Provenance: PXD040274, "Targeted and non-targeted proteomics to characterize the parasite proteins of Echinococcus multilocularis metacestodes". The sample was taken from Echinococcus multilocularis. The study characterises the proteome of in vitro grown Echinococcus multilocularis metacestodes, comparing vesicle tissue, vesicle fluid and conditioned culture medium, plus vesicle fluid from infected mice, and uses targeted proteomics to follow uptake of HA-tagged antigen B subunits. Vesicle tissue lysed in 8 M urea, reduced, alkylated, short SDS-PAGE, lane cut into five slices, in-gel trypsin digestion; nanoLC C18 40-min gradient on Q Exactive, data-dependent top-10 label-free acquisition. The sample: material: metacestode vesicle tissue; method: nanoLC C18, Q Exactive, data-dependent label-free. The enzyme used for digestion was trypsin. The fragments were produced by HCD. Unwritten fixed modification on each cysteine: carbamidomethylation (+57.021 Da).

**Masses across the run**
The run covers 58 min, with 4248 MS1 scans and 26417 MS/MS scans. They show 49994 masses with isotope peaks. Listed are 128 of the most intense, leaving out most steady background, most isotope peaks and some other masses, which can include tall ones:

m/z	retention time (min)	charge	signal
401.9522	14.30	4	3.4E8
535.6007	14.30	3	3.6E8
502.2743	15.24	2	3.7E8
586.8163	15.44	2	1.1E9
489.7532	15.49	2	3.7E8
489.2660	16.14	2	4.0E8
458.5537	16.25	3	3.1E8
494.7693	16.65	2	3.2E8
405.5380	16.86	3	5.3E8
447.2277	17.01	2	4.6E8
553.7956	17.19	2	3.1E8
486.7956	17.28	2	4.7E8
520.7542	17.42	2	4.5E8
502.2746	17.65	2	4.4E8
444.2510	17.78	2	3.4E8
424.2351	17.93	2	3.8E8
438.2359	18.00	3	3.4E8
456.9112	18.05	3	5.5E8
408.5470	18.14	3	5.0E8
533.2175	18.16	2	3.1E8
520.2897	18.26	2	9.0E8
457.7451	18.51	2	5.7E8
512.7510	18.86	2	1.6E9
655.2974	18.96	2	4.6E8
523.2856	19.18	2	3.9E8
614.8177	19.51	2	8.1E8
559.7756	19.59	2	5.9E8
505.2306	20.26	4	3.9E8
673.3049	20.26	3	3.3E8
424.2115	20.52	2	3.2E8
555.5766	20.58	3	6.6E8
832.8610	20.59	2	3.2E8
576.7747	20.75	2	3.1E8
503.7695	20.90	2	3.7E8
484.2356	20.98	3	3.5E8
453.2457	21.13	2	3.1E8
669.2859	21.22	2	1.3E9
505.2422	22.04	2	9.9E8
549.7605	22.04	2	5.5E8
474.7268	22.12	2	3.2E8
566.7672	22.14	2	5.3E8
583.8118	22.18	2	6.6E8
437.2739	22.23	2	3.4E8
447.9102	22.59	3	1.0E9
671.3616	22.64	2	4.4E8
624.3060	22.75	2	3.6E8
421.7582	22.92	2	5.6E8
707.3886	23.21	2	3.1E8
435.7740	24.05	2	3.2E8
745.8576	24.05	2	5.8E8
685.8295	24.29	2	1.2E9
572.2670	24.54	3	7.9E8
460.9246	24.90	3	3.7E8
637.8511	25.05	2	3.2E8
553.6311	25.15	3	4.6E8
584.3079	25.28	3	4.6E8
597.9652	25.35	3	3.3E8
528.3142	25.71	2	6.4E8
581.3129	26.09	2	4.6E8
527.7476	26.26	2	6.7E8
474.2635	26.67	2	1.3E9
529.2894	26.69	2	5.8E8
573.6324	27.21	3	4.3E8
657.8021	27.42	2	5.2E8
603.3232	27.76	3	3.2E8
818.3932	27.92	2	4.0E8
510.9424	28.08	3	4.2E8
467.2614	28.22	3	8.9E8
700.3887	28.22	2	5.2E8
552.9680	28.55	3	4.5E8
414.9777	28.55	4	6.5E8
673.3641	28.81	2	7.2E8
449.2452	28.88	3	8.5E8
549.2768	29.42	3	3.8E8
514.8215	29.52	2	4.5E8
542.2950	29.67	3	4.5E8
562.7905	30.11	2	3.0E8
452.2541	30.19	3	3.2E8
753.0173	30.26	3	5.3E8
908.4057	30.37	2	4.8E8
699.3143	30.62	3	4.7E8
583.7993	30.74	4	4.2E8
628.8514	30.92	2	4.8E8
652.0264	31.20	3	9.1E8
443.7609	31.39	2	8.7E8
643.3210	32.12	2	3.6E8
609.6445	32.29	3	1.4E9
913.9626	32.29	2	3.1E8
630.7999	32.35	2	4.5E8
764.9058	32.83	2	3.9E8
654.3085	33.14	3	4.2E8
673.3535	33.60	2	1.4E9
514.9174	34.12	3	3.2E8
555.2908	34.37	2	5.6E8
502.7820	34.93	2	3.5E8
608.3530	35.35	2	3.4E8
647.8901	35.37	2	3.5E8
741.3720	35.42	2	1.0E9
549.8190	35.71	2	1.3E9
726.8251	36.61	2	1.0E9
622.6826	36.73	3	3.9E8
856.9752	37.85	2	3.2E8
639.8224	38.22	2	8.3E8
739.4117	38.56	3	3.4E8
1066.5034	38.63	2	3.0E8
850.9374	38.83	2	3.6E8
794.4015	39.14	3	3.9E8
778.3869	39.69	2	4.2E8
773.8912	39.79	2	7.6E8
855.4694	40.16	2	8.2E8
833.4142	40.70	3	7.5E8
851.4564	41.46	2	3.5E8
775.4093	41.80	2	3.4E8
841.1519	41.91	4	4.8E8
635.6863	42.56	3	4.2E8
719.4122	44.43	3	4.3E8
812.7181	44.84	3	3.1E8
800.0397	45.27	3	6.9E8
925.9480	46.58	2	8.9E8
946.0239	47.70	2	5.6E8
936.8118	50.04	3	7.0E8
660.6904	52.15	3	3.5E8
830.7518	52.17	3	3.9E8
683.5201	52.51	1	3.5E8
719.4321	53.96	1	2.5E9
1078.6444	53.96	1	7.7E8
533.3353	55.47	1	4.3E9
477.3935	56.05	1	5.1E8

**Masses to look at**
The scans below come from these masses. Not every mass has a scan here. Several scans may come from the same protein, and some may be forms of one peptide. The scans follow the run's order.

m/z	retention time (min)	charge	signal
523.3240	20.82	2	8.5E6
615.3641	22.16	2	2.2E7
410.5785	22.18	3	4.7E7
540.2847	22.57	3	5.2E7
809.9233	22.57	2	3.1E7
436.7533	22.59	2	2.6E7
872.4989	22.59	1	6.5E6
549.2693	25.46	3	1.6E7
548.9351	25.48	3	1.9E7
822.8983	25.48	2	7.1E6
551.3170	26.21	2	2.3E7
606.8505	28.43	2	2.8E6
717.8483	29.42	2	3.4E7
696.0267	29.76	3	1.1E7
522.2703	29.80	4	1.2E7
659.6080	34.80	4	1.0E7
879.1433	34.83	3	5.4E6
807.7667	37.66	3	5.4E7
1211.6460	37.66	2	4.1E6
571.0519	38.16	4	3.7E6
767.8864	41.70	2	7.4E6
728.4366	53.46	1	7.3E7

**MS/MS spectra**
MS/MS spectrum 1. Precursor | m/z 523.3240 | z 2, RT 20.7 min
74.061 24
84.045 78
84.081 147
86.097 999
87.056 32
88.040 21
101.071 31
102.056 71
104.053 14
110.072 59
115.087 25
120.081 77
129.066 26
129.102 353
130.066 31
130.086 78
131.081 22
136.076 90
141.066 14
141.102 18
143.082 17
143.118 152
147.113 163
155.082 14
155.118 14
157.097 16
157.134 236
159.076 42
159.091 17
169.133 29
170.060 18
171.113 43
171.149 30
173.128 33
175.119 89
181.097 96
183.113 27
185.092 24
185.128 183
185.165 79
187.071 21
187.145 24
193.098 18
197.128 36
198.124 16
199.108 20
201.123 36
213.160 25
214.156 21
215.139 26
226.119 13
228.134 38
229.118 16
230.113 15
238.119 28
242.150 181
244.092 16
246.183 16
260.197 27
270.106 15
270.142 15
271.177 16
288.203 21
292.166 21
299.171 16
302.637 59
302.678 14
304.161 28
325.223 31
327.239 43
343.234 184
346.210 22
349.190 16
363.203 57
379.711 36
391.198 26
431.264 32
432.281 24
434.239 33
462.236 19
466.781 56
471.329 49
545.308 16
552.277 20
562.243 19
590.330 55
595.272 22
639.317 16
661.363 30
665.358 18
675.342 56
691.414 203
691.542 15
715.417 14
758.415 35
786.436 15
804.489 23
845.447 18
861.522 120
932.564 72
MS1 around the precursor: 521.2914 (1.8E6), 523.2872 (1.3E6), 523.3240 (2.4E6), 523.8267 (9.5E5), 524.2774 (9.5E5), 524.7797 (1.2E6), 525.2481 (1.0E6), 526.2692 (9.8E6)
Ion assignments:
  147.113 y1 +K
  246.183 y2 +V
  343.234 y3 +P
  471.329 y4 +K
  691.414 y6 +GY
  346.210 y6++
  861.522 y8 +GI
  431.264 y8++
  932.564 y9 +A
  466.781 y9++
  185.128 b2 +IA
  242.150 b3 +G
  129.102 y1-H2O
  130.086 y1-NH3
  325.223 y3-H2O
  157.134 a2
  214.156 a3
  101.071 AG-CO internal
  129.066 AG internal
  143.118 GI-CO internal
  169.133 PV-CO internal
  171.113 GI internal
  197.128 PV internal
  228.134 GIG internal
  292.166 YK internal
  299.171 AGIG internal
  349.190 GYK internal
  391.198 GIGY internal
  84.081 K-NH3 immonium
  86.097 L/I immonium
  136.076 Y immonium
Likeliest peptide: IAGIGYKPVK
Match confidence: 0.99
Alternative assignments: none
Protein: Thyroid hormone receptor interactor 10 (EmuJ_000125900, A0A087VYS2)

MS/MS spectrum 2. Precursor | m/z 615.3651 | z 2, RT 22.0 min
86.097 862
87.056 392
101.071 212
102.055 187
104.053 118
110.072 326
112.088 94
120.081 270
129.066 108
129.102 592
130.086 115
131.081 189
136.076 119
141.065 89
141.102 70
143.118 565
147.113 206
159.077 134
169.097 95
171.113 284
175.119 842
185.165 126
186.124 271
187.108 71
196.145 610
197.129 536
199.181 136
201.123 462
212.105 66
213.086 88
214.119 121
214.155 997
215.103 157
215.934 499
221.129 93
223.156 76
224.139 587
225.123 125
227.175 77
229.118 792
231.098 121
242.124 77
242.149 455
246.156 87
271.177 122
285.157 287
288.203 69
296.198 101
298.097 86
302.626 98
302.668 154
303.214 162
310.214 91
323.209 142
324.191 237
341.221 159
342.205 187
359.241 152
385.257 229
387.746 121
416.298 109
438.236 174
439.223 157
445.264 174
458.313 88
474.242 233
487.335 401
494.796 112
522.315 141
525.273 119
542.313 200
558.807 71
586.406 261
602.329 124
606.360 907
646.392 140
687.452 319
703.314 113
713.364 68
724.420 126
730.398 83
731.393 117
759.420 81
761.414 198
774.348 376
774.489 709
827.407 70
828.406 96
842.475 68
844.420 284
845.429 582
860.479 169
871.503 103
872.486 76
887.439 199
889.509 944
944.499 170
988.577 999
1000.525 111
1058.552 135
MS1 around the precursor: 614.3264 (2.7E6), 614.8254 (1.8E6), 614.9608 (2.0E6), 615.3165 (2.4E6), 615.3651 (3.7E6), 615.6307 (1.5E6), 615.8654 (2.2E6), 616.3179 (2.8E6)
Ion assignments:
  147.113 y1 +K
  303.214 y2 +R
  416.298 y3 +L
  487.335 y4 +A
  586.406 y5 +V
  687.452 y6 +T
  774.489 y7 +S
  387.746 y7++
  889.509 y8 +D
  445.264 y8++
  988.577 y9 +V
  494.796 y9++
  242.149 b2 +QL
  341.221 b3 +V
  542.313 b10++
  129.102 y1-H2O
  130.086 y1-NH3
  871.503 y8-H2O
  872.486 y8-NH3
  224.139 b2-H2O
  225.123 b2-NH3
  323.209 b3-H2O
  324.191 b3-NH3
  438.236 b4-H2O
  439.223 b4-NH3
  525.273 b5-H2O
  101.071 a1
  214.155 a2
  606.360 precursor-H2O++
  143.118 VA-CO internal
  171.113 VA internal
  187.108 VD-CO internal
  201.123 TV internal
  215.103 VD internal
  86.097 L/I immonium
  112.088 R-NH3 immonium
Likeliest peptide: QLVDSTVALRK
Match confidence: 0.99
Alternative assignments: none
Protein: Thyroid hormone receptor interactor 10 (EmuJ_000125900, A0A087VYS2)

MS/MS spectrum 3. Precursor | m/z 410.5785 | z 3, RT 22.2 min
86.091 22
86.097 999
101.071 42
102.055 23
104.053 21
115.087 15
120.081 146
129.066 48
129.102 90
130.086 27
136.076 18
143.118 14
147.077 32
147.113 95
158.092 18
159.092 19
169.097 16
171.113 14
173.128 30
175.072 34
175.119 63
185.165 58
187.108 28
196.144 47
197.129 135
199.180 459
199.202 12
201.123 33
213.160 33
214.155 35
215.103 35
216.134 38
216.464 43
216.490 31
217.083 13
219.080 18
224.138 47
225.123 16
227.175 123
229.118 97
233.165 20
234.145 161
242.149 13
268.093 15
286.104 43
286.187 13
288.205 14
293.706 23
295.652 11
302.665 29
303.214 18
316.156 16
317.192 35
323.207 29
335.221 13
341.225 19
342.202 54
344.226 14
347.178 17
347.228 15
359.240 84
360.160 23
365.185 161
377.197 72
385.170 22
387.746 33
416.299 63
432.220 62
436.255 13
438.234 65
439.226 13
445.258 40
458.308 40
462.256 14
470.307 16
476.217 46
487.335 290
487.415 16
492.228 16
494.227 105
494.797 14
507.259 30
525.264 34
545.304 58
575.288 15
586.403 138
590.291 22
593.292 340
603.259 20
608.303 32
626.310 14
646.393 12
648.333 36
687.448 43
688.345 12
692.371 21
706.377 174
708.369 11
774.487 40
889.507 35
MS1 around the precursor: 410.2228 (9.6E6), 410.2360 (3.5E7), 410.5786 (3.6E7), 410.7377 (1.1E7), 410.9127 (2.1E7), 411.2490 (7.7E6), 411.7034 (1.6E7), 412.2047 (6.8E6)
Same neutral mass as scan 2, in a different charge state and at about the same time. The peaks in common include that scan's y4, y5, y6, y7, y7++, y8, y8++ and y9++.
Ion assignments:
  147.113 y1 +K
  303.214 y2 +R
  416.299 y3 +L
  487.335 y4 +A
  586.403 y5 +V
  293.706 y5++
  687.448 y6 +T
  344.226 y6++
  774.487 y7 +S
  387.746 y7++
  889.507 y8 +D
  445.258 y8++
  494.797 y9++ +V
  242.149 b2 +QL
  129.102 y1-H2O
  130.086 y1-NH3
  286.187 y2-NH3
  470.307 y4-NH3
  335.221 y6-H2O++
  436.255 y8-H2O++
  224.138 b2-H2O
  225.123 b2-NH3
  323.207 b3-H2O
  438.234 b4-H2O
  525.264 b5-H2O
  626.310 b6-H2O
  101.071 a1
  214.155 a2
  86.097 L/I immonium
Likeliest peptide: QLVDSTVALRK
Match confidence: 0.99
Alternative assignments: none
Protein: Thyroid hormone receptor interactor 10 (EmuJ_000125900, A0A087VYS2)
Probably mixed in: ILVEMSK, 2+, precursor 410.24. Ions: b2 227.175, y2 234.145, y3 365.185, y4 494.227, y5 593.292, y6 706.377

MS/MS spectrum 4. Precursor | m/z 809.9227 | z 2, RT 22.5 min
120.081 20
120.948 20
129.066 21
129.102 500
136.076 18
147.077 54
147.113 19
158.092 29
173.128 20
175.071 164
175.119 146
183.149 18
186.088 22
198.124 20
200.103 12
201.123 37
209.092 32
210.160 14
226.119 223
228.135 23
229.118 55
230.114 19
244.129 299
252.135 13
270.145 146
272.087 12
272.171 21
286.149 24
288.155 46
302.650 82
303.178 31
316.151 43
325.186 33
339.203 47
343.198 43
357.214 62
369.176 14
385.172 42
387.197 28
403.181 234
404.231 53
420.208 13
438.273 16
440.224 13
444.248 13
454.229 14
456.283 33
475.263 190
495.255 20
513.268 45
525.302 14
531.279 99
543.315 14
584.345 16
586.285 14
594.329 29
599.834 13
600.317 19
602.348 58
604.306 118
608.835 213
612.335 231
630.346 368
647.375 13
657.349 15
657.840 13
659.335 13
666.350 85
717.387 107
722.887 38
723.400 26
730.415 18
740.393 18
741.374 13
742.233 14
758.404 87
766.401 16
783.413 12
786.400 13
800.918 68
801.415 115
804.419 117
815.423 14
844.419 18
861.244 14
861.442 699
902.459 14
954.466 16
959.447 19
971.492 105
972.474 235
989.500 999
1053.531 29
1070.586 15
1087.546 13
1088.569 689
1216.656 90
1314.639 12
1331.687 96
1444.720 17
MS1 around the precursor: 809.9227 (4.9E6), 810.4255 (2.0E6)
Ion assignments:
  175.119 y1 +R
  303.178 y2 +Q
  404.231 y3 +T
  475.263 y4 +A
  604.306 y5 +E
  717.387 y6 +I
  804.419 y7 +S
  861.442 y8 +G
  989.500 y9 +Q
  495.255 y9++
  1088.569 y10 +V
  1216.656 y11 +K
  608.835 y11++
  1331.687 y12 +D
  666.350 y12++
  722.887 y13++ +L
  766.401 y14++ +S
  175.071 b2 +SS
  288.155 b3 +L
  403.181 b4 +D
  531.279 b5 +K
  630.346 b6 +V
  758.404 b7 +Q
  815.423 b8 +G
  902.459 b9 +S
  1444.720 b14
  158.092 y1-NH3
  286.149 y2-NH3
  387.197 y3-NH3
  844.419 y8-NH3
  971.492 y9-H2O
  972.474 y9-NH3
  599.834 y11-H2O++
  600.317 y11-NH3++
  657.349 y12-H2O++
  657.840 y12-NH3++
  270.145 b3-H2O
  385.172 b4-H2O
  513.268 b5-H2O
  612.335 b6-H2O
  740.393 b7-H2O
  741.374 b7-NH3
  147.077 a2
  602.348 a6
  800.918 precursor-H2O++
  801.415 precursor-NH3++
  173.128 SL-CO internal
  186.088 QG internal
  201.123 SL internal
  228.135 VQ internal
  229.118 LD internal
  230.114 TQ internal
  244.129 DK internal
  316.151 SLD internal
  343.198 DKV internal
  357.214 LDK internal
  444.248 SLDK internal
  456.283 LDKV internal
Likeliest peptide: SSLDKVQGSIEATQR
Match confidence: 0.99
Alternative assignments: none
Protein: Thyroid hormone receptor interactor 10 (EmuJ_000125900, A0A087VYS2)

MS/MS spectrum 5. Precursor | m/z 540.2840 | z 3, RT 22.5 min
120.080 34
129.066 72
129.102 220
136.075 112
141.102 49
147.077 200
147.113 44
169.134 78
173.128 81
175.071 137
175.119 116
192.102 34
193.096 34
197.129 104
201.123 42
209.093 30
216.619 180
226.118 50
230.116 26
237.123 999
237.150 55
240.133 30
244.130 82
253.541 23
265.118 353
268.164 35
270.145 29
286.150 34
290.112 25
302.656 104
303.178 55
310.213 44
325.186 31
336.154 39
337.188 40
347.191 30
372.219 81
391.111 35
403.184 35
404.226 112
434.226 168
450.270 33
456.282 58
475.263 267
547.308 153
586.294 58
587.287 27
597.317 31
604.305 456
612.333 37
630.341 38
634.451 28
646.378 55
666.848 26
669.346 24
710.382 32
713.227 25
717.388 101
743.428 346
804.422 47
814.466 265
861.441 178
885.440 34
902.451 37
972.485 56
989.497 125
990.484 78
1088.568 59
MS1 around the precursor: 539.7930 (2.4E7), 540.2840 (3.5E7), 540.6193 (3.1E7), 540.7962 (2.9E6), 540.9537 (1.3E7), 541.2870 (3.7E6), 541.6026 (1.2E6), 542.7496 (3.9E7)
Same neutral mass as scan 4, at another charge and at about the same time. The peaks in common include scan 4's y3, y4, y5, y6, y7, y8, y9 and y10.
Ion assignments:
  175.119 y1 +R
  303.178 y2 +Q
  404.226 y3 +T
  475.263 y4 +A
  604.305 y5 +E
  302.656 y5++
  717.388 y6 +I
  804.422 y7 +S
  861.441 y8 +G
  989.497 y9 +Q
  1088.568 y10 +V
  175.071 b2 +SS
  403.184 b4 +LD
  630.341 b6 +KV
  902.451 b9 +QGS
  286.150 y2-NH3
  586.294 y5-H2O
  270.145 b3-H2O
  612.333 b6-H2O
  885.440 b9-NH3
  147.077 a2
  456.282 LDKV internal
Likeliest peptide: SSLDKVQGSIEATQR
Match confidence: 0.99
Alternative assignments: none
Protein: Thyroid hormone receptor interactor 10 (EmuJ_000125900, A0A087VYS2)

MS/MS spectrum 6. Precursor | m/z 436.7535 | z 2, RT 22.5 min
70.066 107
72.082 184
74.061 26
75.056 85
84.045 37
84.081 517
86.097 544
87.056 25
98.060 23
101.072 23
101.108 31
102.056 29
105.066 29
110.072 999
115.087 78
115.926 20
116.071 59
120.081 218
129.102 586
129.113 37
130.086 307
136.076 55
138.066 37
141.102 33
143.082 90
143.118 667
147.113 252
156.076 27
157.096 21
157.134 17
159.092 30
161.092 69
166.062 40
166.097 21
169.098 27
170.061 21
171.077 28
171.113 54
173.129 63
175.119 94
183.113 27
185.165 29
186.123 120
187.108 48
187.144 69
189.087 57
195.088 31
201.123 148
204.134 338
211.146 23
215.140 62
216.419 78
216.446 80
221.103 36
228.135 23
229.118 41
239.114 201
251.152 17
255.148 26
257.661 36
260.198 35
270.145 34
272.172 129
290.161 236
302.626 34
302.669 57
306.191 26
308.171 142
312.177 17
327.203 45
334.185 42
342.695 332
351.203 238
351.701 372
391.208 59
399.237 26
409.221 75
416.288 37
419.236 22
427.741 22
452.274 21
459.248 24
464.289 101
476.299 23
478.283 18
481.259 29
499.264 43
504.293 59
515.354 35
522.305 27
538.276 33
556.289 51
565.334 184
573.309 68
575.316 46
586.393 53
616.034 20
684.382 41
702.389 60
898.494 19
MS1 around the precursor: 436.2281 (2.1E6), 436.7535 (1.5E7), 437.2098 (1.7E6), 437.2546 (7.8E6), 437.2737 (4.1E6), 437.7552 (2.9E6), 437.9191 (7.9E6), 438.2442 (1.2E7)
Ion assignments:
  147.113 y1 +K
  204.134 y2 +G
  351.203 y3 +F
  464.289 y4 +L
  565.334 y5 +T
  702.389 y6 +H
  351.701 y6++
  171.113 b2 +GI
  308.171 b3 +H
  409.221 b4 +T
  522.305 b5 +L
  129.102 y1-H2O
  130.086 y1-NH3
  186.123 y2-H2O
  187.108 y2-NH3
  684.382 y6-H2O
  342.695 y6-H2O++
  399.237 y7-H2O++
  290.161 b3-H2O
  391.208 b4-H2O
  504.293 b5-H2O
  143.118 a2
  187.144 TL-CO internal
  215.140 TL internal
  221.103 HT-H2O internal
  239.114 HT internal
  251.152 IH internal
  499.264 HTLF internal
  74.061 T immonium
  84.081 K-NH3 immonium
  86.097 L/I immonium
  101.108 K immonium
  110.072 H immonium
  120.081 F immonium
Likeliest peptide: GIHTLFGK
Match confidence: 0.99
Alternative assignments: none
Protein: Thyroid hormone receptor interactor 10 (EmuJ_000125900, A0A087VYS2)

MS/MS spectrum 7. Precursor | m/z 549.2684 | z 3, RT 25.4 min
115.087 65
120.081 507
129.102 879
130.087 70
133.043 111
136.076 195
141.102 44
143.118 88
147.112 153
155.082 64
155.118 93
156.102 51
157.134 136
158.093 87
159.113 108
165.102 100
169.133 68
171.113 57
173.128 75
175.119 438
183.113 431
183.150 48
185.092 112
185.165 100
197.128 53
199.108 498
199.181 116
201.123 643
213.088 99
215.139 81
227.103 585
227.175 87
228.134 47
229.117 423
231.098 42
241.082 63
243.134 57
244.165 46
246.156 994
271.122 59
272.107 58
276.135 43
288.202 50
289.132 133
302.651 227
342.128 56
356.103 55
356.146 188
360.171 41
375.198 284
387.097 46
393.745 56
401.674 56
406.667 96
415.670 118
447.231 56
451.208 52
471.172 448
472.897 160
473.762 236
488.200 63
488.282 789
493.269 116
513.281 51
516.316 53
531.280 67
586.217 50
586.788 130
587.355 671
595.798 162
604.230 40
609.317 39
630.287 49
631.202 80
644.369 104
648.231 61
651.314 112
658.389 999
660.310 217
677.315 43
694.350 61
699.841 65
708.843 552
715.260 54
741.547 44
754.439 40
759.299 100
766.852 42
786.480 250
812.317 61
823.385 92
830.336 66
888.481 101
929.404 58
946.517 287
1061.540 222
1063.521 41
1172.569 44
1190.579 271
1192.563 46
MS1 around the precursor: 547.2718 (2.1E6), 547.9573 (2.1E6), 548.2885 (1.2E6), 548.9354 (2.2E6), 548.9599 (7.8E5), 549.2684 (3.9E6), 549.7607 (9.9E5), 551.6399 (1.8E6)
Ion assignments:
  175.119 y1 +R
  246.156 y2 +A
  375.198 y3 +E
  488.282 y4 +L
  587.355 y5 +V
  658.389 y6 +A
  786.480 y7 +K
  393.745 y7++
  946.517 y8 +C
  473.762 y8++
  1061.540 y9 +D
  531.280 y9++
  1190.579 y10 +E
  595.798 y10++
  660.310 y11++ +E
  708.843 y12++ +P
  472.897 y12+++
  229.117 b2 +ID
  158.093 y1-NH3
  1172.569 y10-H2O
  586.788 y10-H2O++
  651.314 y11-H2O++
  699.841 y12-H2O++
  201.123 a2
  143.118 AV-CO internal
  171.113 AV internal
  185.092 DP-CO internal
  199.108 PE-CO internal
  213.088 DP internal
  215.139 LE-CO internal
  227.103 PE internal
  243.134 LE internal
  289.132 CK internal
  342.128 DPE internal
  356.146 PEE internal
  360.171 CKA internal
  471.172 DPEE internal
  631.202 PEEDC internal
  759.299 PEEDCK internal
  133.043 C(cam) immonium
Likeliest peptide: IDPEEDCKAVLEAR selected as M+1
Match confidence: 0.99
Alternative assignments: none
Protein: Thyroid hormone receptor interactor 10 (EmuJ_000125900, A0A087VYS2)

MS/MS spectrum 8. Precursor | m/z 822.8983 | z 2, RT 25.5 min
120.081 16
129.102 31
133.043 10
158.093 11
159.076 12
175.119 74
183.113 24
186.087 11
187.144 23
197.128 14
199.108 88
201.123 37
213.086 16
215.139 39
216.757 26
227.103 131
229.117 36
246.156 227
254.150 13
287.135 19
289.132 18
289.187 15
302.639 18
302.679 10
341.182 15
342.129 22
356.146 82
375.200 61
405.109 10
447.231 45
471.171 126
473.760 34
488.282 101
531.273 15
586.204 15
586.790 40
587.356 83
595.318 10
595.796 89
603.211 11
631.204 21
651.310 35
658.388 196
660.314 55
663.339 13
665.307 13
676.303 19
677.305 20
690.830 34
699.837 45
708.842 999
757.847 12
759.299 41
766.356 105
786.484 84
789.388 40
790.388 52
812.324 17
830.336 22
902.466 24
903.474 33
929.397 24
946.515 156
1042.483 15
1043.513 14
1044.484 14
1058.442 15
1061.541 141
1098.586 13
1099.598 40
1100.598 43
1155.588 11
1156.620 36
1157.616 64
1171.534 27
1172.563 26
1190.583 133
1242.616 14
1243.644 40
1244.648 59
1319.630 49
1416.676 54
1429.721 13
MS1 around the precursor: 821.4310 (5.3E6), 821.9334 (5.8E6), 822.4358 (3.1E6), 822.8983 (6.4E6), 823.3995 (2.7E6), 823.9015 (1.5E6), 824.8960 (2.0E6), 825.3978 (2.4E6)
Ion assignments:
  175.119 y1 +R
  246.156 y2 +A
  375.200 y3 +E
  488.282 y4 +L
  587.356 y5 +V
  658.388 y6 +A
  786.484 y7 +K
  946.515 y8 +C
  473.760 y8++
  1061.541 y9 +D
  531.273 y9++
  1190.583 y10 +E
  595.796 y10++
  1319.630 y11 +E
  660.314 y11++
  1416.676 y12 +P
  708.842 y12++
  766.356 y13++ +D
  229.117 b2 +ID
  1058.442 b9
  158.093 y1-NH3
  1172.563 y10-H2O
  586.790 y10-H2O++
  651.310 y11-H2O++
  699.837 y12-H2O++
  757.847 y13-NH3++
  201.123 a2
  199.108 PE-CO internal
  213.086 DP internal
  227.103 PE internal
  289.132 CK internal
  342.129 DPE internal
  356.146 PEE internal
  405.109 EDC internal
  471.171 DPEE internal
  631.204 PEEDC internal
  759.299 PEEDCK internal
  133.043 C(cam) immonium
Likeliest peptide: IDPEEDCKAVLEAR
Match confidence: 0.99
Alternative assignments: none
Protein: Thyroid hormone receptor interactor 10 (EmuJ_000125900, A0A087VYS2)
Probably mixed in: ITGQSGPVILNDGTGGR, 2+, precursor 821.43. Ions: b2 215.139, y5 447.231, y7 676.303, y8 789.388, y9 902.466, y11 1098.586

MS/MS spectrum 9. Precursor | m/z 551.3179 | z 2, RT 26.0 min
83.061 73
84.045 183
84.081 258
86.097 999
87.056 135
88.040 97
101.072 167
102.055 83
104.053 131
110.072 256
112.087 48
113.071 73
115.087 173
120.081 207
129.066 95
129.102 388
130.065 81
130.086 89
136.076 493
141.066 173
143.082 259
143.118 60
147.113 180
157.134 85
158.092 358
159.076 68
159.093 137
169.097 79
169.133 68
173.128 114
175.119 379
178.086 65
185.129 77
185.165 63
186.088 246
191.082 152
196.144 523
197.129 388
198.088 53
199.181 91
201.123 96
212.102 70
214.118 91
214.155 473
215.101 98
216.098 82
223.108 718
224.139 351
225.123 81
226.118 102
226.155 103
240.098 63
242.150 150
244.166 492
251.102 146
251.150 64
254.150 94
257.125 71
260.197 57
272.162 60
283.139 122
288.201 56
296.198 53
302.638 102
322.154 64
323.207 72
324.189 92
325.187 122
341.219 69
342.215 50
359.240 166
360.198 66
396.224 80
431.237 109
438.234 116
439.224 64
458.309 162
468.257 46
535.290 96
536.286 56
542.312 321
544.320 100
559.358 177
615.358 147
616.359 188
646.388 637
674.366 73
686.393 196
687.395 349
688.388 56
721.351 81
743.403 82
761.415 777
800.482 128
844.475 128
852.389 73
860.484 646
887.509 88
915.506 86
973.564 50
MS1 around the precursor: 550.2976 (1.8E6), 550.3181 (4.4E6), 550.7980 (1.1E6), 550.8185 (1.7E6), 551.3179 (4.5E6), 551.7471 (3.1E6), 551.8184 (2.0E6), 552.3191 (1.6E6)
Against scan 3, the neutral mass is about 128.09 Da lighter. Shared peaks include that scan's b2. Shifted by that mass: scan 3's y2 to 175.119 (y1 here), y3 to 288.201 (y2 here), y4 to 359.240 (y3 here), y5 to 458.309 (y4 here), y6 to 559.358 (y5 here).
Ion assignments:
  175.119 y1 +R
  288.201 y2 +L
  359.240 y3 +A
  458.309 y4 +V
  559.358 y5 +T
  646.388 y6 +S
  761.415 y7 +D
  860.484 y8 +V
  973.564 y9 +L
  242.150 b2 +QL
  341.219 b3 +V
  158.092 y1-NH3
  342.215 y3-NH3
  224.139 b2-H2O
  225.123 b2-NH3
  323.207 b3-H2O
  324.189 b3-NH3
  438.234 b4-H2O
  101.072 a1
  214.155 a2
  542.312 precursor-H2O++
  254.150 TVA-H2O internal
  272.162 TVA internal
  84.045 Q-NH3 immonium
  86.097 L/I immonium
  88.040 D immonium
  112.087 R-NH3 immonium
Likeliest peptide: QLVDSTVALR
Match confidence: 0.99
Alternative assignments: none
Protein: Thyroid hormone receptor interactor 10 (EmuJ_000125900, A0A087VYS2)

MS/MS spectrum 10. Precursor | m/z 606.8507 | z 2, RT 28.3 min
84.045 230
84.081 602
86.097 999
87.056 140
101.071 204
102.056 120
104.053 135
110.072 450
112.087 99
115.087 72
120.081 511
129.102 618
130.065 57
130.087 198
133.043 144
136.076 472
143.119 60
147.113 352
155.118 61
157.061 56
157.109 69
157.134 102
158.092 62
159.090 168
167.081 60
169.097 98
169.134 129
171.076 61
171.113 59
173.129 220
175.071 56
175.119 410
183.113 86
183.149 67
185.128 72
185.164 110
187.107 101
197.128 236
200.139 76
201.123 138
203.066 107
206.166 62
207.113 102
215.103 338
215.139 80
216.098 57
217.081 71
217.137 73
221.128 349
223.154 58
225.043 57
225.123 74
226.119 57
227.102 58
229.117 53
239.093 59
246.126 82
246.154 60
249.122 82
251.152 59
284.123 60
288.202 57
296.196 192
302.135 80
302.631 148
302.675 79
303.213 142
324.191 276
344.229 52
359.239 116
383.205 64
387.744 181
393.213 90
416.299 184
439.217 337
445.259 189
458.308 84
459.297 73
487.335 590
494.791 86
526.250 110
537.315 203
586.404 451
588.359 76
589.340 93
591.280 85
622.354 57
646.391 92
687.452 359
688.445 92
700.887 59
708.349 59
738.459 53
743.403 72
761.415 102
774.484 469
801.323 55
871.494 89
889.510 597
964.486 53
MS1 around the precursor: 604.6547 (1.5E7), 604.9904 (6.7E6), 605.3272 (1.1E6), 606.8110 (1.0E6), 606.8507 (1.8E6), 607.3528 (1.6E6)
Relative to scan 3, the neutral mass is about 17.03 Da lighter. The peaks in common include scan 3's y5, y6, y6++, y7, y7++, y8, y8++ and y9++. Shifted by that mass: that scan's b2 to 225.123.
Ion assignments:
  147.113 y1 +K
  303.213 y2 +R
  416.299 y3 +L
  487.335 y4 +A
  586.404 y5 +V
  687.452 y6 +T
  344.229 y6++
  774.484 y7 +S
  387.744 y7++
  889.510 y8 +D
  445.259 y8++
  494.791 y9++ +V
  225.123 b2 +[-17.0265]-QL
  324.191 b3 +V
  439.217 b4 +D
  526.250 b5 +S
  129.102 y1-H2O
  130.087 y1-NH3
  871.494 y8-H2O
  207.113 b2-H2O
  84.045 a1
  197.128 a2
  296.196 a3
  143.119 VA-CO internal
  157.134 AL-CO internal
  171.113 VA internal
  173.129 TV-CO internal
  175.071 DS-CO internal
  183.113 TV-H2O internal
  185.128 AL internal
  187.107 VD-CO internal
  201.123 TV internal
  203.066 DS internal
  215.103 VD internal
  284.123 VDS-H2O internal
  302.135 VDS internal
  84.081 K-NH3 immonium
  86.097 L/I immonium
  101.071 Q immonium
  112.087 R-NH3 immonium
Likeliest peptide: [-17.0265]-QLVDSTVALRK
Match confidence: 0.99
Alternative assignments: none
Protein: Thyroid hormone receptor interactor 10 (EmuJ_000125900, A0A087VYS2)

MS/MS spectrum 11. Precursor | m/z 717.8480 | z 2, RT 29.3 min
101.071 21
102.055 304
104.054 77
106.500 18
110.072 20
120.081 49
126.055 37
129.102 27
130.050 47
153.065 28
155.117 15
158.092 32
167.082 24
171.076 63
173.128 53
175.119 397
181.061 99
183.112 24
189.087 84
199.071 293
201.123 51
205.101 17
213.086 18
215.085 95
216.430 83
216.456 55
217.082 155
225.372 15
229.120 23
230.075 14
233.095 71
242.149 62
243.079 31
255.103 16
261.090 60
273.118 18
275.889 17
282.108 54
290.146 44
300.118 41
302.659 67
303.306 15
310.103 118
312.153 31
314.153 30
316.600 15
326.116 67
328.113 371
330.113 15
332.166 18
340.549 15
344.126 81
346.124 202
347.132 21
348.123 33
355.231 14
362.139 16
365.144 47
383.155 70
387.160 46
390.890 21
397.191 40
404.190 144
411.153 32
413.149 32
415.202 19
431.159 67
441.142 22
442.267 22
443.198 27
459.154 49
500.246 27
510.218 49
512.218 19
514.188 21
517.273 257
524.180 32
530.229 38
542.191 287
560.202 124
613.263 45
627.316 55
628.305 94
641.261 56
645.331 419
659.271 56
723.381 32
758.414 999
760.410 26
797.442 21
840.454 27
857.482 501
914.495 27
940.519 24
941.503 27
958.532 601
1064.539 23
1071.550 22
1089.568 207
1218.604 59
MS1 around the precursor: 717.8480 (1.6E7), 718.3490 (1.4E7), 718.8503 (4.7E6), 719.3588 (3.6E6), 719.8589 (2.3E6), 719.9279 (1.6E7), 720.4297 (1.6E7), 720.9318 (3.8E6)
Ion assignments:
  175.119 y1 +R
  290.146 y2 +D
  404.190 y3 +N
  517.273 y4 +L
  645.331 y5 +Q
  758.414 y6 +I
  857.482 y7 +V
  958.532 y8 +T
  1089.568 y9 +M
  1218.604 y10 +E
  217.082 b2 +ES
  346.124 b3 +E
  158.092 y1-NH3
  273.118 y2-NH3
  387.160 y3-NH3
  500.246 y4-NH3
  627.316 y5-H2O
  628.305 y5-NH3
  840.454 y7-NH3
  940.519 y8-H2O
  941.503 y8-NH3
  199.071 b2-H2O
  328.113 b3-H2O
  459.154 b4-H2O
  560.202 b5-H2O
  659.271 b6-H2O
  102.055 a1
  189.087 a2
  173.128 TV-CO internal
  183.112 TV-H2O internal
  201.123 TV internal
  205.101 MT-CO internal
  215.085 MT-H2O internal
  230.075 ND internal
  233.095 MT internal
  242.149 IQ internal
  243.079 EM-H2O internal
  261.090 EM internal
  314.153 MTV-H2O internal
  330.113 SEM-H2O internal
  332.166 MTV internal
  344.126 EMT-H2O internal
  348.123 SEM internal
  355.231 IQL internal
  362.139 EMT internal
  442.267 TVIQ internal
  101.071 Q immonium
  104.054 M immonium
Likeliest peptide: ESEMTVIQLNDR
Match confidence: 0.99
Alternative assignments: none
Protein: Thyroid hormone receptor interactor 10 (EmuJ_000125900, A0A087VYS2)

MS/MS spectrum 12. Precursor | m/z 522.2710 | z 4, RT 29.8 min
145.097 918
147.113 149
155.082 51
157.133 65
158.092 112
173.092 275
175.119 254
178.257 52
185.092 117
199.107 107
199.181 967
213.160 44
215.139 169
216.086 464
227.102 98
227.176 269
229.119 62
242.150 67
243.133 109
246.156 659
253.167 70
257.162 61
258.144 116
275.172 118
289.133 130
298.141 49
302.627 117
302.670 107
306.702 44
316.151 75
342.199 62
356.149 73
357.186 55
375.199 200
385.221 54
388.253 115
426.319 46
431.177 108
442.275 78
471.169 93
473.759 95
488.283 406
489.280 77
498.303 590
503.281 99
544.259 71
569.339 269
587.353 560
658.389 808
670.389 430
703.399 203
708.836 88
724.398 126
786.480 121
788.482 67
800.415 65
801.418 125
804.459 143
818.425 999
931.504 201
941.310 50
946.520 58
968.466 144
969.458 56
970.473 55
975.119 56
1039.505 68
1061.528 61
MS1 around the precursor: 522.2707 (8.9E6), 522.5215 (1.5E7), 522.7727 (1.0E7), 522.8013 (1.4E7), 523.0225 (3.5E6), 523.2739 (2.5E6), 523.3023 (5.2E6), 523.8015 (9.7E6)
Relative to scan 8, this peptide measures about 441.27 Da heavier. Recurring here: that scan's y4, y5, y6, y7, y8, y8++, y9 and y12++. Moved by the same mass: that scan's b2 to 670.389 (b6 here).
Ion assignments:
  175.119 y1 +R
  246.156 y2 +A
  375.199 y3 +E
  488.283 y4 +L
  587.353 y5 +V
  658.389 y6 +A
  786.480 y7 +K
  946.520 y8 +C
  473.759 y8++
  1061.528 y9 +D
  708.836 y12++ +PEE
  173.092 b2 +TA
  442.275 b4 +LR
  670.389 b6 +ID
  158.092 y1-NH3
  357.186 y3-H2O
  569.339 y5-H2O
  155.082 b2-H2O
  145.097 a2
  199.107 PE-CO internal
  213.160 VL internal
  215.139 LE-CO internal
  227.102 PE internal
  229.119 ID internal
  243.133 LE internal
  289.133 CK internal
  385.221 RID internal
  471.169 DPEE internal
  498.303 LRID internal
Likeliest peptide: TALRIDPEEDCKAVLEAR
Match confidence: 0.99
Alternative assignments: none
Protein: Thyroid hormone receptor interactor 10 (EmuJ_000125900, A0A087VYS2)

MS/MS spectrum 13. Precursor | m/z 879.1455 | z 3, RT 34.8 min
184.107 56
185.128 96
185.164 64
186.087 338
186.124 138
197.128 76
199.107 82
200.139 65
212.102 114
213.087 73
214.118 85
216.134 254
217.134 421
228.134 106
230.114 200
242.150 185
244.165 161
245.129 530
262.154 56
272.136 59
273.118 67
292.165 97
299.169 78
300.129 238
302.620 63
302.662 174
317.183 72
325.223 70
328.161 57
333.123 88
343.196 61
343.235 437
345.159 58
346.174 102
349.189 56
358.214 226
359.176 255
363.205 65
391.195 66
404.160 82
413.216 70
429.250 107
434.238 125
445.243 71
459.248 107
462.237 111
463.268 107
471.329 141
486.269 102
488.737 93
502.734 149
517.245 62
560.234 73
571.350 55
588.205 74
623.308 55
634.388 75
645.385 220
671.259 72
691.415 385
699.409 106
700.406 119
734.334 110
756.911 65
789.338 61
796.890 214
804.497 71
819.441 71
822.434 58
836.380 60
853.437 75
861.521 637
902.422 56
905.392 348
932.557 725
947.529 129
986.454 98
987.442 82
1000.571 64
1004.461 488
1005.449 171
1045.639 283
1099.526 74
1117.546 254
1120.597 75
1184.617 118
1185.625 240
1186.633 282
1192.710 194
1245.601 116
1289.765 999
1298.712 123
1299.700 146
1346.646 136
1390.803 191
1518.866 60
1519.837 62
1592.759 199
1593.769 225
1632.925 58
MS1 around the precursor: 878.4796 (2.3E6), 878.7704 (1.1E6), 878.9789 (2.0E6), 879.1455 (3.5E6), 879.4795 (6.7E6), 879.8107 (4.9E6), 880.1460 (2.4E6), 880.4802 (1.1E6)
Relative to scan 1, the neutral mass is about 1589.78 Da heavier. Recurring here: scan 1's y3, y4, y6, y8 and y9.
Ion assignments:
  343.235 y3 +PVK
  471.329 y4 +K
  634.388 y5 +Y
  691.415 y6 +G
  804.497 y7 +I
  861.521 y8 +G
  932.557 y9 +A
  1045.639 y10 +I
  1192.710 y11 +F
  1289.765 y12 +P
  645.385 y12++
  1390.803 y13 +T
  1518.866 y14 +Q
  216.134 b2 +SK
  317.183 b3 +T
  445.243 b4 +Q
  734.334 b7 +SSD
  905.392 b9 +GN
  1004.461 b10 +V
  502.734 b10++
  1117.546 b11 +L
  1245.601 b12 +Q
  623.308 b12++
  1346.646 b13 +T
  325.223 y3-H2O
  199.107 b2-NH3
  299.169 b3-H2O
  214.118 b4-H2O++
  986.454 b10-H2O
  987.442 b10-NH3
  1099.526 b11-H2O
  1186.633 b23-H2O++
  185.128 IA internal
  197.128 PV internal
  212.102 TQ-H2O internal
  217.134 PF-CO internal
  228.134 GIG internal
  230.114 TQ internal
  242.150 LQ internal
  245.129 PF internal
  292.165 YK internal
  343.196 LQT internal
  346.174 TPF internal
  349.189 GYK internal
  358.214 PFI internal
  391.195 GIGY internal
  429.250 PFIA internal
  486.269 PFIAG internal
Likeliest peptide: SKTQSSDGNVLQTPFIAGIGYKPVK
Match confidence: 0.99
Alternative assignments: none
Protein: Thyroid hormone receptor interactor 10 (EmuJ_000125900, A0A087VYS2)

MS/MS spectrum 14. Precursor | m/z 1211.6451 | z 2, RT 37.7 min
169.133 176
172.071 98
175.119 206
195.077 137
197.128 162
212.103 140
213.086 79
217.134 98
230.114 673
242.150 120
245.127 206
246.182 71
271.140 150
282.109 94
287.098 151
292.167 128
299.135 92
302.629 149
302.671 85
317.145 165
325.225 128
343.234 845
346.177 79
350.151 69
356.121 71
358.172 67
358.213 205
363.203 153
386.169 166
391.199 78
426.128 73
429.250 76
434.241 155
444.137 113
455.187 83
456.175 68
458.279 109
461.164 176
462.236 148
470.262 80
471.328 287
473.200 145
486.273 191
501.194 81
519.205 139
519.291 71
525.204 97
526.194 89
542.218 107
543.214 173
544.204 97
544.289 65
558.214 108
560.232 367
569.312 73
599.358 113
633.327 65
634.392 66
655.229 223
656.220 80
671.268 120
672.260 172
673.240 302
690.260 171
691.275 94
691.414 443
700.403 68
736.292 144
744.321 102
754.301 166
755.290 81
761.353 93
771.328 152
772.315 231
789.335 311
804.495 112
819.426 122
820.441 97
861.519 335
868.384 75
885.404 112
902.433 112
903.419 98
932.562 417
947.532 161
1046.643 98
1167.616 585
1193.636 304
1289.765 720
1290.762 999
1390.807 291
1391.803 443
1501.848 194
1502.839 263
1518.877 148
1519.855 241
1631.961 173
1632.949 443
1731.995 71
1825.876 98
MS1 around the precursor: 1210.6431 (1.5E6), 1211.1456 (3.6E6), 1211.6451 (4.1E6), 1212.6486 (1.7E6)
Ion assignments:
  246.182 y2 +VK
  343.234 y3 +P
  471.328 y4 +K
  634.392 y5 +Y
  691.414 y6 +G
  804.495 y7 +I
  861.519 y8 +G
  932.562 y9 +A
  1289.765 y12 +PFI
  1390.807 y13 +T
  1518.877 y14 +Q
  1631.961 y15 +L
  230.114 b2 +TQ
  317.145 b3 +S
  519.205 b5 +SD
  690.260 b7 +GN
  789.335 b8 +V
  902.433 b9 +L
  325.225 y3-H2O
  1501.848 y14-NH3
  212.103 b2-H2O
  213.086 b2-NH3
  299.135 b3-H2O
  386.169 b4-H2O
  501.194 b5-H2O
  558.214 b6-H2O
  672.260 b7-H2O
  673.240 b7-NH3
  771.328 b8-H2O
  772.315 b8-NH3
  885.404 b9-NH3
  169.133 PV-CO internal
  172.071 GN internal
  197.128 PV internal
  217.134 PF-CO internal
  242.150 LQ internal
  245.127 PF internal
  271.140 GNV internal
  287.098 DGN internal
  292.167 YK internal
  346.177 TPF internal
  358.213 PFI internal
  391.199 GIGY internal
  429.250 PFIA internal
  486.273 PFIAG internal
  599.358 PFIAGI internal
  1290.762 y12 iso1
  1391.803 y13 iso1
  1502.839 y14-NH3 iso1
Likeliest peptide: TQSSDGNVLQTPFIAGIGYKPVK selected as M+2
Match confidence: 0.85
Alternative assignments: TQSSDGNVLQ[+0.9840]TPFIAGIGYKPVK selected as M+1 (prob. 0.10)
Protein: Thyroid hormone receptor interactor 10 (EmuJ_000125900, A0A087VYS2)

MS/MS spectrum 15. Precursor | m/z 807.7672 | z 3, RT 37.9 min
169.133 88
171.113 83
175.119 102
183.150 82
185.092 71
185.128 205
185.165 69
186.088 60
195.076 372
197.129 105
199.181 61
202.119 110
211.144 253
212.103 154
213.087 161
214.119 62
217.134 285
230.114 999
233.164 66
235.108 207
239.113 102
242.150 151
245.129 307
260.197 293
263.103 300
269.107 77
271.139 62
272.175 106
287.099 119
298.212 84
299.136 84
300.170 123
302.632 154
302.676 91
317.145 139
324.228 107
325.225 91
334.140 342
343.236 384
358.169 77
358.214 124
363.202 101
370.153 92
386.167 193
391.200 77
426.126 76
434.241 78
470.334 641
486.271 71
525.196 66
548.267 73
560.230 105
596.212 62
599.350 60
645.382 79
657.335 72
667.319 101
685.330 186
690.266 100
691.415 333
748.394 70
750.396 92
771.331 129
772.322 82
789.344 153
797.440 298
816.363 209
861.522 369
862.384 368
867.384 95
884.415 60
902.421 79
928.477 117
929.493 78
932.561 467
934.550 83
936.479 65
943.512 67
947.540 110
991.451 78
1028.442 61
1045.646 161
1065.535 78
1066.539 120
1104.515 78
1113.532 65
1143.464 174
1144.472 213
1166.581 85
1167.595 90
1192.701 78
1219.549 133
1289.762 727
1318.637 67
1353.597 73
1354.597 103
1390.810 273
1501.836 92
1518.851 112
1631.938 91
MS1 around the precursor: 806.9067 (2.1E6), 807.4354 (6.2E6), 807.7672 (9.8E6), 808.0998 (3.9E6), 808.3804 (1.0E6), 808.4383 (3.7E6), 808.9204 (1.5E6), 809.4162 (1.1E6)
Ion assignments:
  343.236 y3 +PVK
  691.415 y6 +GYK
  861.522 y8 +GI
  932.561 y9 +A
  1045.646 y10 +I
  1192.701 y11 +F
  1289.762 y12 +P
  645.382 y12++
  1390.810 y13 +T
  1518.851 y14 +Q
  1631.938 y15 +L
  230.114 b2 +TQ
  317.145 b3 +S
  690.266 b7
  789.344 b8 +V
  902.421 b9 +L
  325.225 y3-H2O
  1501.836 y14-NH3
  212.103 b2-H2O
  213.087 b2-NH3
  299.136 b3-H2O
  386.167 b4-H2O
  771.331 b8-H2O
  772.322 b8-NH3
  884.415 b9-H2O
  1113.532 b11-H2O
  202.119 a2
  242.150 IAG internal
  271.139 GNV internal
  287.099 DGN internal
  358.214 PFI internal
  391.200 GIGY internal
  486.271 PFIAG internal
Likeliest peptide: TQSSDGNVLQTPFIAGIGYKPVK selected as M+1
Match confidence: 0.99
Alternative assignments: none
Protein: Thyroid hormone receptor interactor 10 (EmuJ_000125900, A0A087VYS2)

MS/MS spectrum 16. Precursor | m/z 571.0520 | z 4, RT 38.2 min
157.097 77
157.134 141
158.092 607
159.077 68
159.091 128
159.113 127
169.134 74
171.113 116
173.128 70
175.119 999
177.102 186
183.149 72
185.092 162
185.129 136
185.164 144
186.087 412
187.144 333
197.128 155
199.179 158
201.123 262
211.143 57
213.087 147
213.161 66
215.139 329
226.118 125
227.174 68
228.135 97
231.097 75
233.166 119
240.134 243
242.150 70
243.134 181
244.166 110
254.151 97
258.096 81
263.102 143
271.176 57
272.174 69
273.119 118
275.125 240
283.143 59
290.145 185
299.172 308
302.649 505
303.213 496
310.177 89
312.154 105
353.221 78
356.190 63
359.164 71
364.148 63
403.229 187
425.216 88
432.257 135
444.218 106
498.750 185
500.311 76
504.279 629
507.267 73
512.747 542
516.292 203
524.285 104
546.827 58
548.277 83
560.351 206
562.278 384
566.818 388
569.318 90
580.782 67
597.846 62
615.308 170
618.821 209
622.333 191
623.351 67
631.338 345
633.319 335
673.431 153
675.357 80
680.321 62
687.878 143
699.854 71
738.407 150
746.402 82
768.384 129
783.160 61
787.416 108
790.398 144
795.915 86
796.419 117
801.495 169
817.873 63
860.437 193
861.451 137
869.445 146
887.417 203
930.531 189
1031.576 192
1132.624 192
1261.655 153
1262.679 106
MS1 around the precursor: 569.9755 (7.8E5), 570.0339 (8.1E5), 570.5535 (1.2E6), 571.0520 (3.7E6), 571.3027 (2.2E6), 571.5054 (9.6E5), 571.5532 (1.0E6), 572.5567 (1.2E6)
Ion assignments:
  175.119 y1 +R
  290.145 y2 +D
  403.229 y3 +I
  504.279 y4 +T
  633.319 y5 +E
  746.402 y6 +L
  275.125 b2 +HH
  887.417 b7
  444.218 b7++
  512.747 b8++ +H
  562.278 b9++ +V
  618.821 b10++ +L
  675.357 b11++ +L
  768.384 b13++ +AD
  158.092 y1-NH3
  273.119 y2-NH3
  615.308 y5-H2O
Likeliest peptide: HHFTHNIHVLLADLETIDR
Match confidence: 0.99
Alternative assignments: none
Protein: Thyroid hormone receptor interactor 10 (EmuJ_000125900, A0A087VYS2)

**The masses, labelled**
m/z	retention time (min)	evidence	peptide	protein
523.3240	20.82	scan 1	IAGIGYKPVK	Thyroid hormone receptor interactor 10 (A0A087VYS2)
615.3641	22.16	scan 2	QLVDSTVALRK	Thyroid hormone receptor interactor 10 (A0A087VYS2)
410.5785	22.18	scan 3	QLVDSTVALRK	Thyroid hormone receptor interactor 10 (A0A087VYS2)
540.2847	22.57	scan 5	SSLDKVQGSIEATQR	Thyroid hormone receptor interactor 10 (A0A087VYS2)
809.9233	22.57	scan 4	SSLDKVQGSIEATQR	Thyroid hormone receptor interactor 10 (A0A087VYS2)
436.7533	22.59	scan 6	GIHTLFGK	Thyroid hormone receptor interactor 10 (A0A087VYS2)
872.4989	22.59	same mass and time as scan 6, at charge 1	GIHTLFGK	Thyroid hormone receptor interactor 10 (A0A087VYS2)
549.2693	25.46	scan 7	IDPEEDCKAVLEAR selected as M+1	Thyroid hormone receptor interactor 10 (A0A087VYS2)
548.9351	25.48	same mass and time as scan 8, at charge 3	IDPEEDCKAVLEAR	Thyroid hormone receptor interactor 10 (A0A087VYS2)
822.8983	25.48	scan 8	IDPEEDCKAVLEAR	Thyroid hormone receptor interactor 10 (A0A087VYS2)
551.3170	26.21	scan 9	QLVDSTVALR	Thyroid hormone receptor interactor 10 (A0A087VYS2)
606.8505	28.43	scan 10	[-17.0265]-QLVDSTVALRK	Thyroid hormone receptor interactor 10 (A0A087VYS2)
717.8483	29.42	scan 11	ESEMTVIQLNDR	Thyroid hormone receptor interactor 10 (A0A087VYS2)
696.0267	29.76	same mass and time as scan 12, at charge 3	TALRIDPEEDCKAVLEAR	Thyroid hormone receptor interactor 10 (A0A087VYS2)
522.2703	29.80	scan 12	TALRIDPEEDCKAVLEAR	Thyroid hormone receptor interactor 10 (A0A087VYS2)
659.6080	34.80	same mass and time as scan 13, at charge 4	SKTQSSDGNVLQTPFIAGIGYKPVK	Thyroid hormone receptor interactor 10 (A0A087VYS2)
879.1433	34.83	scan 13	SKTQSSDGNVLQTPFIAGIGYKPVK	Thyroid hormone receptor interactor 10 (A0A087VYS2)
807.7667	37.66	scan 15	TQSSDGNVLQTPFIAGIGYKPVK selected as M+1	Thyroid hormone receptor interactor 10 (A0A087VYS2)
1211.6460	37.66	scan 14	TQSSDGNVLQTPFIAGIGYKPVK selected as M+2	Thyroid hormone receptor interactor 10 (A0A087VYS2)
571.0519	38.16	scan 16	HHFTHNIHVLLADLETIDR	Thyroid hormone receptor interactor 10 (A0A087VYS2)
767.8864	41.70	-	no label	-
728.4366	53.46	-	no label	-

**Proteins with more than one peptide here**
- Scans 1, 2, 3, 4, 5, 6, 7, 8, 9, 10, 11, 12, 13, 14, 15 and 16: 11 peptides of Thyroid hormone receptor interactor 10 (EmuJ_000125900, A0A087VYS2). These scans cover residues 206-224, 247-275, 327-371 and 377-391 of its 539 residues.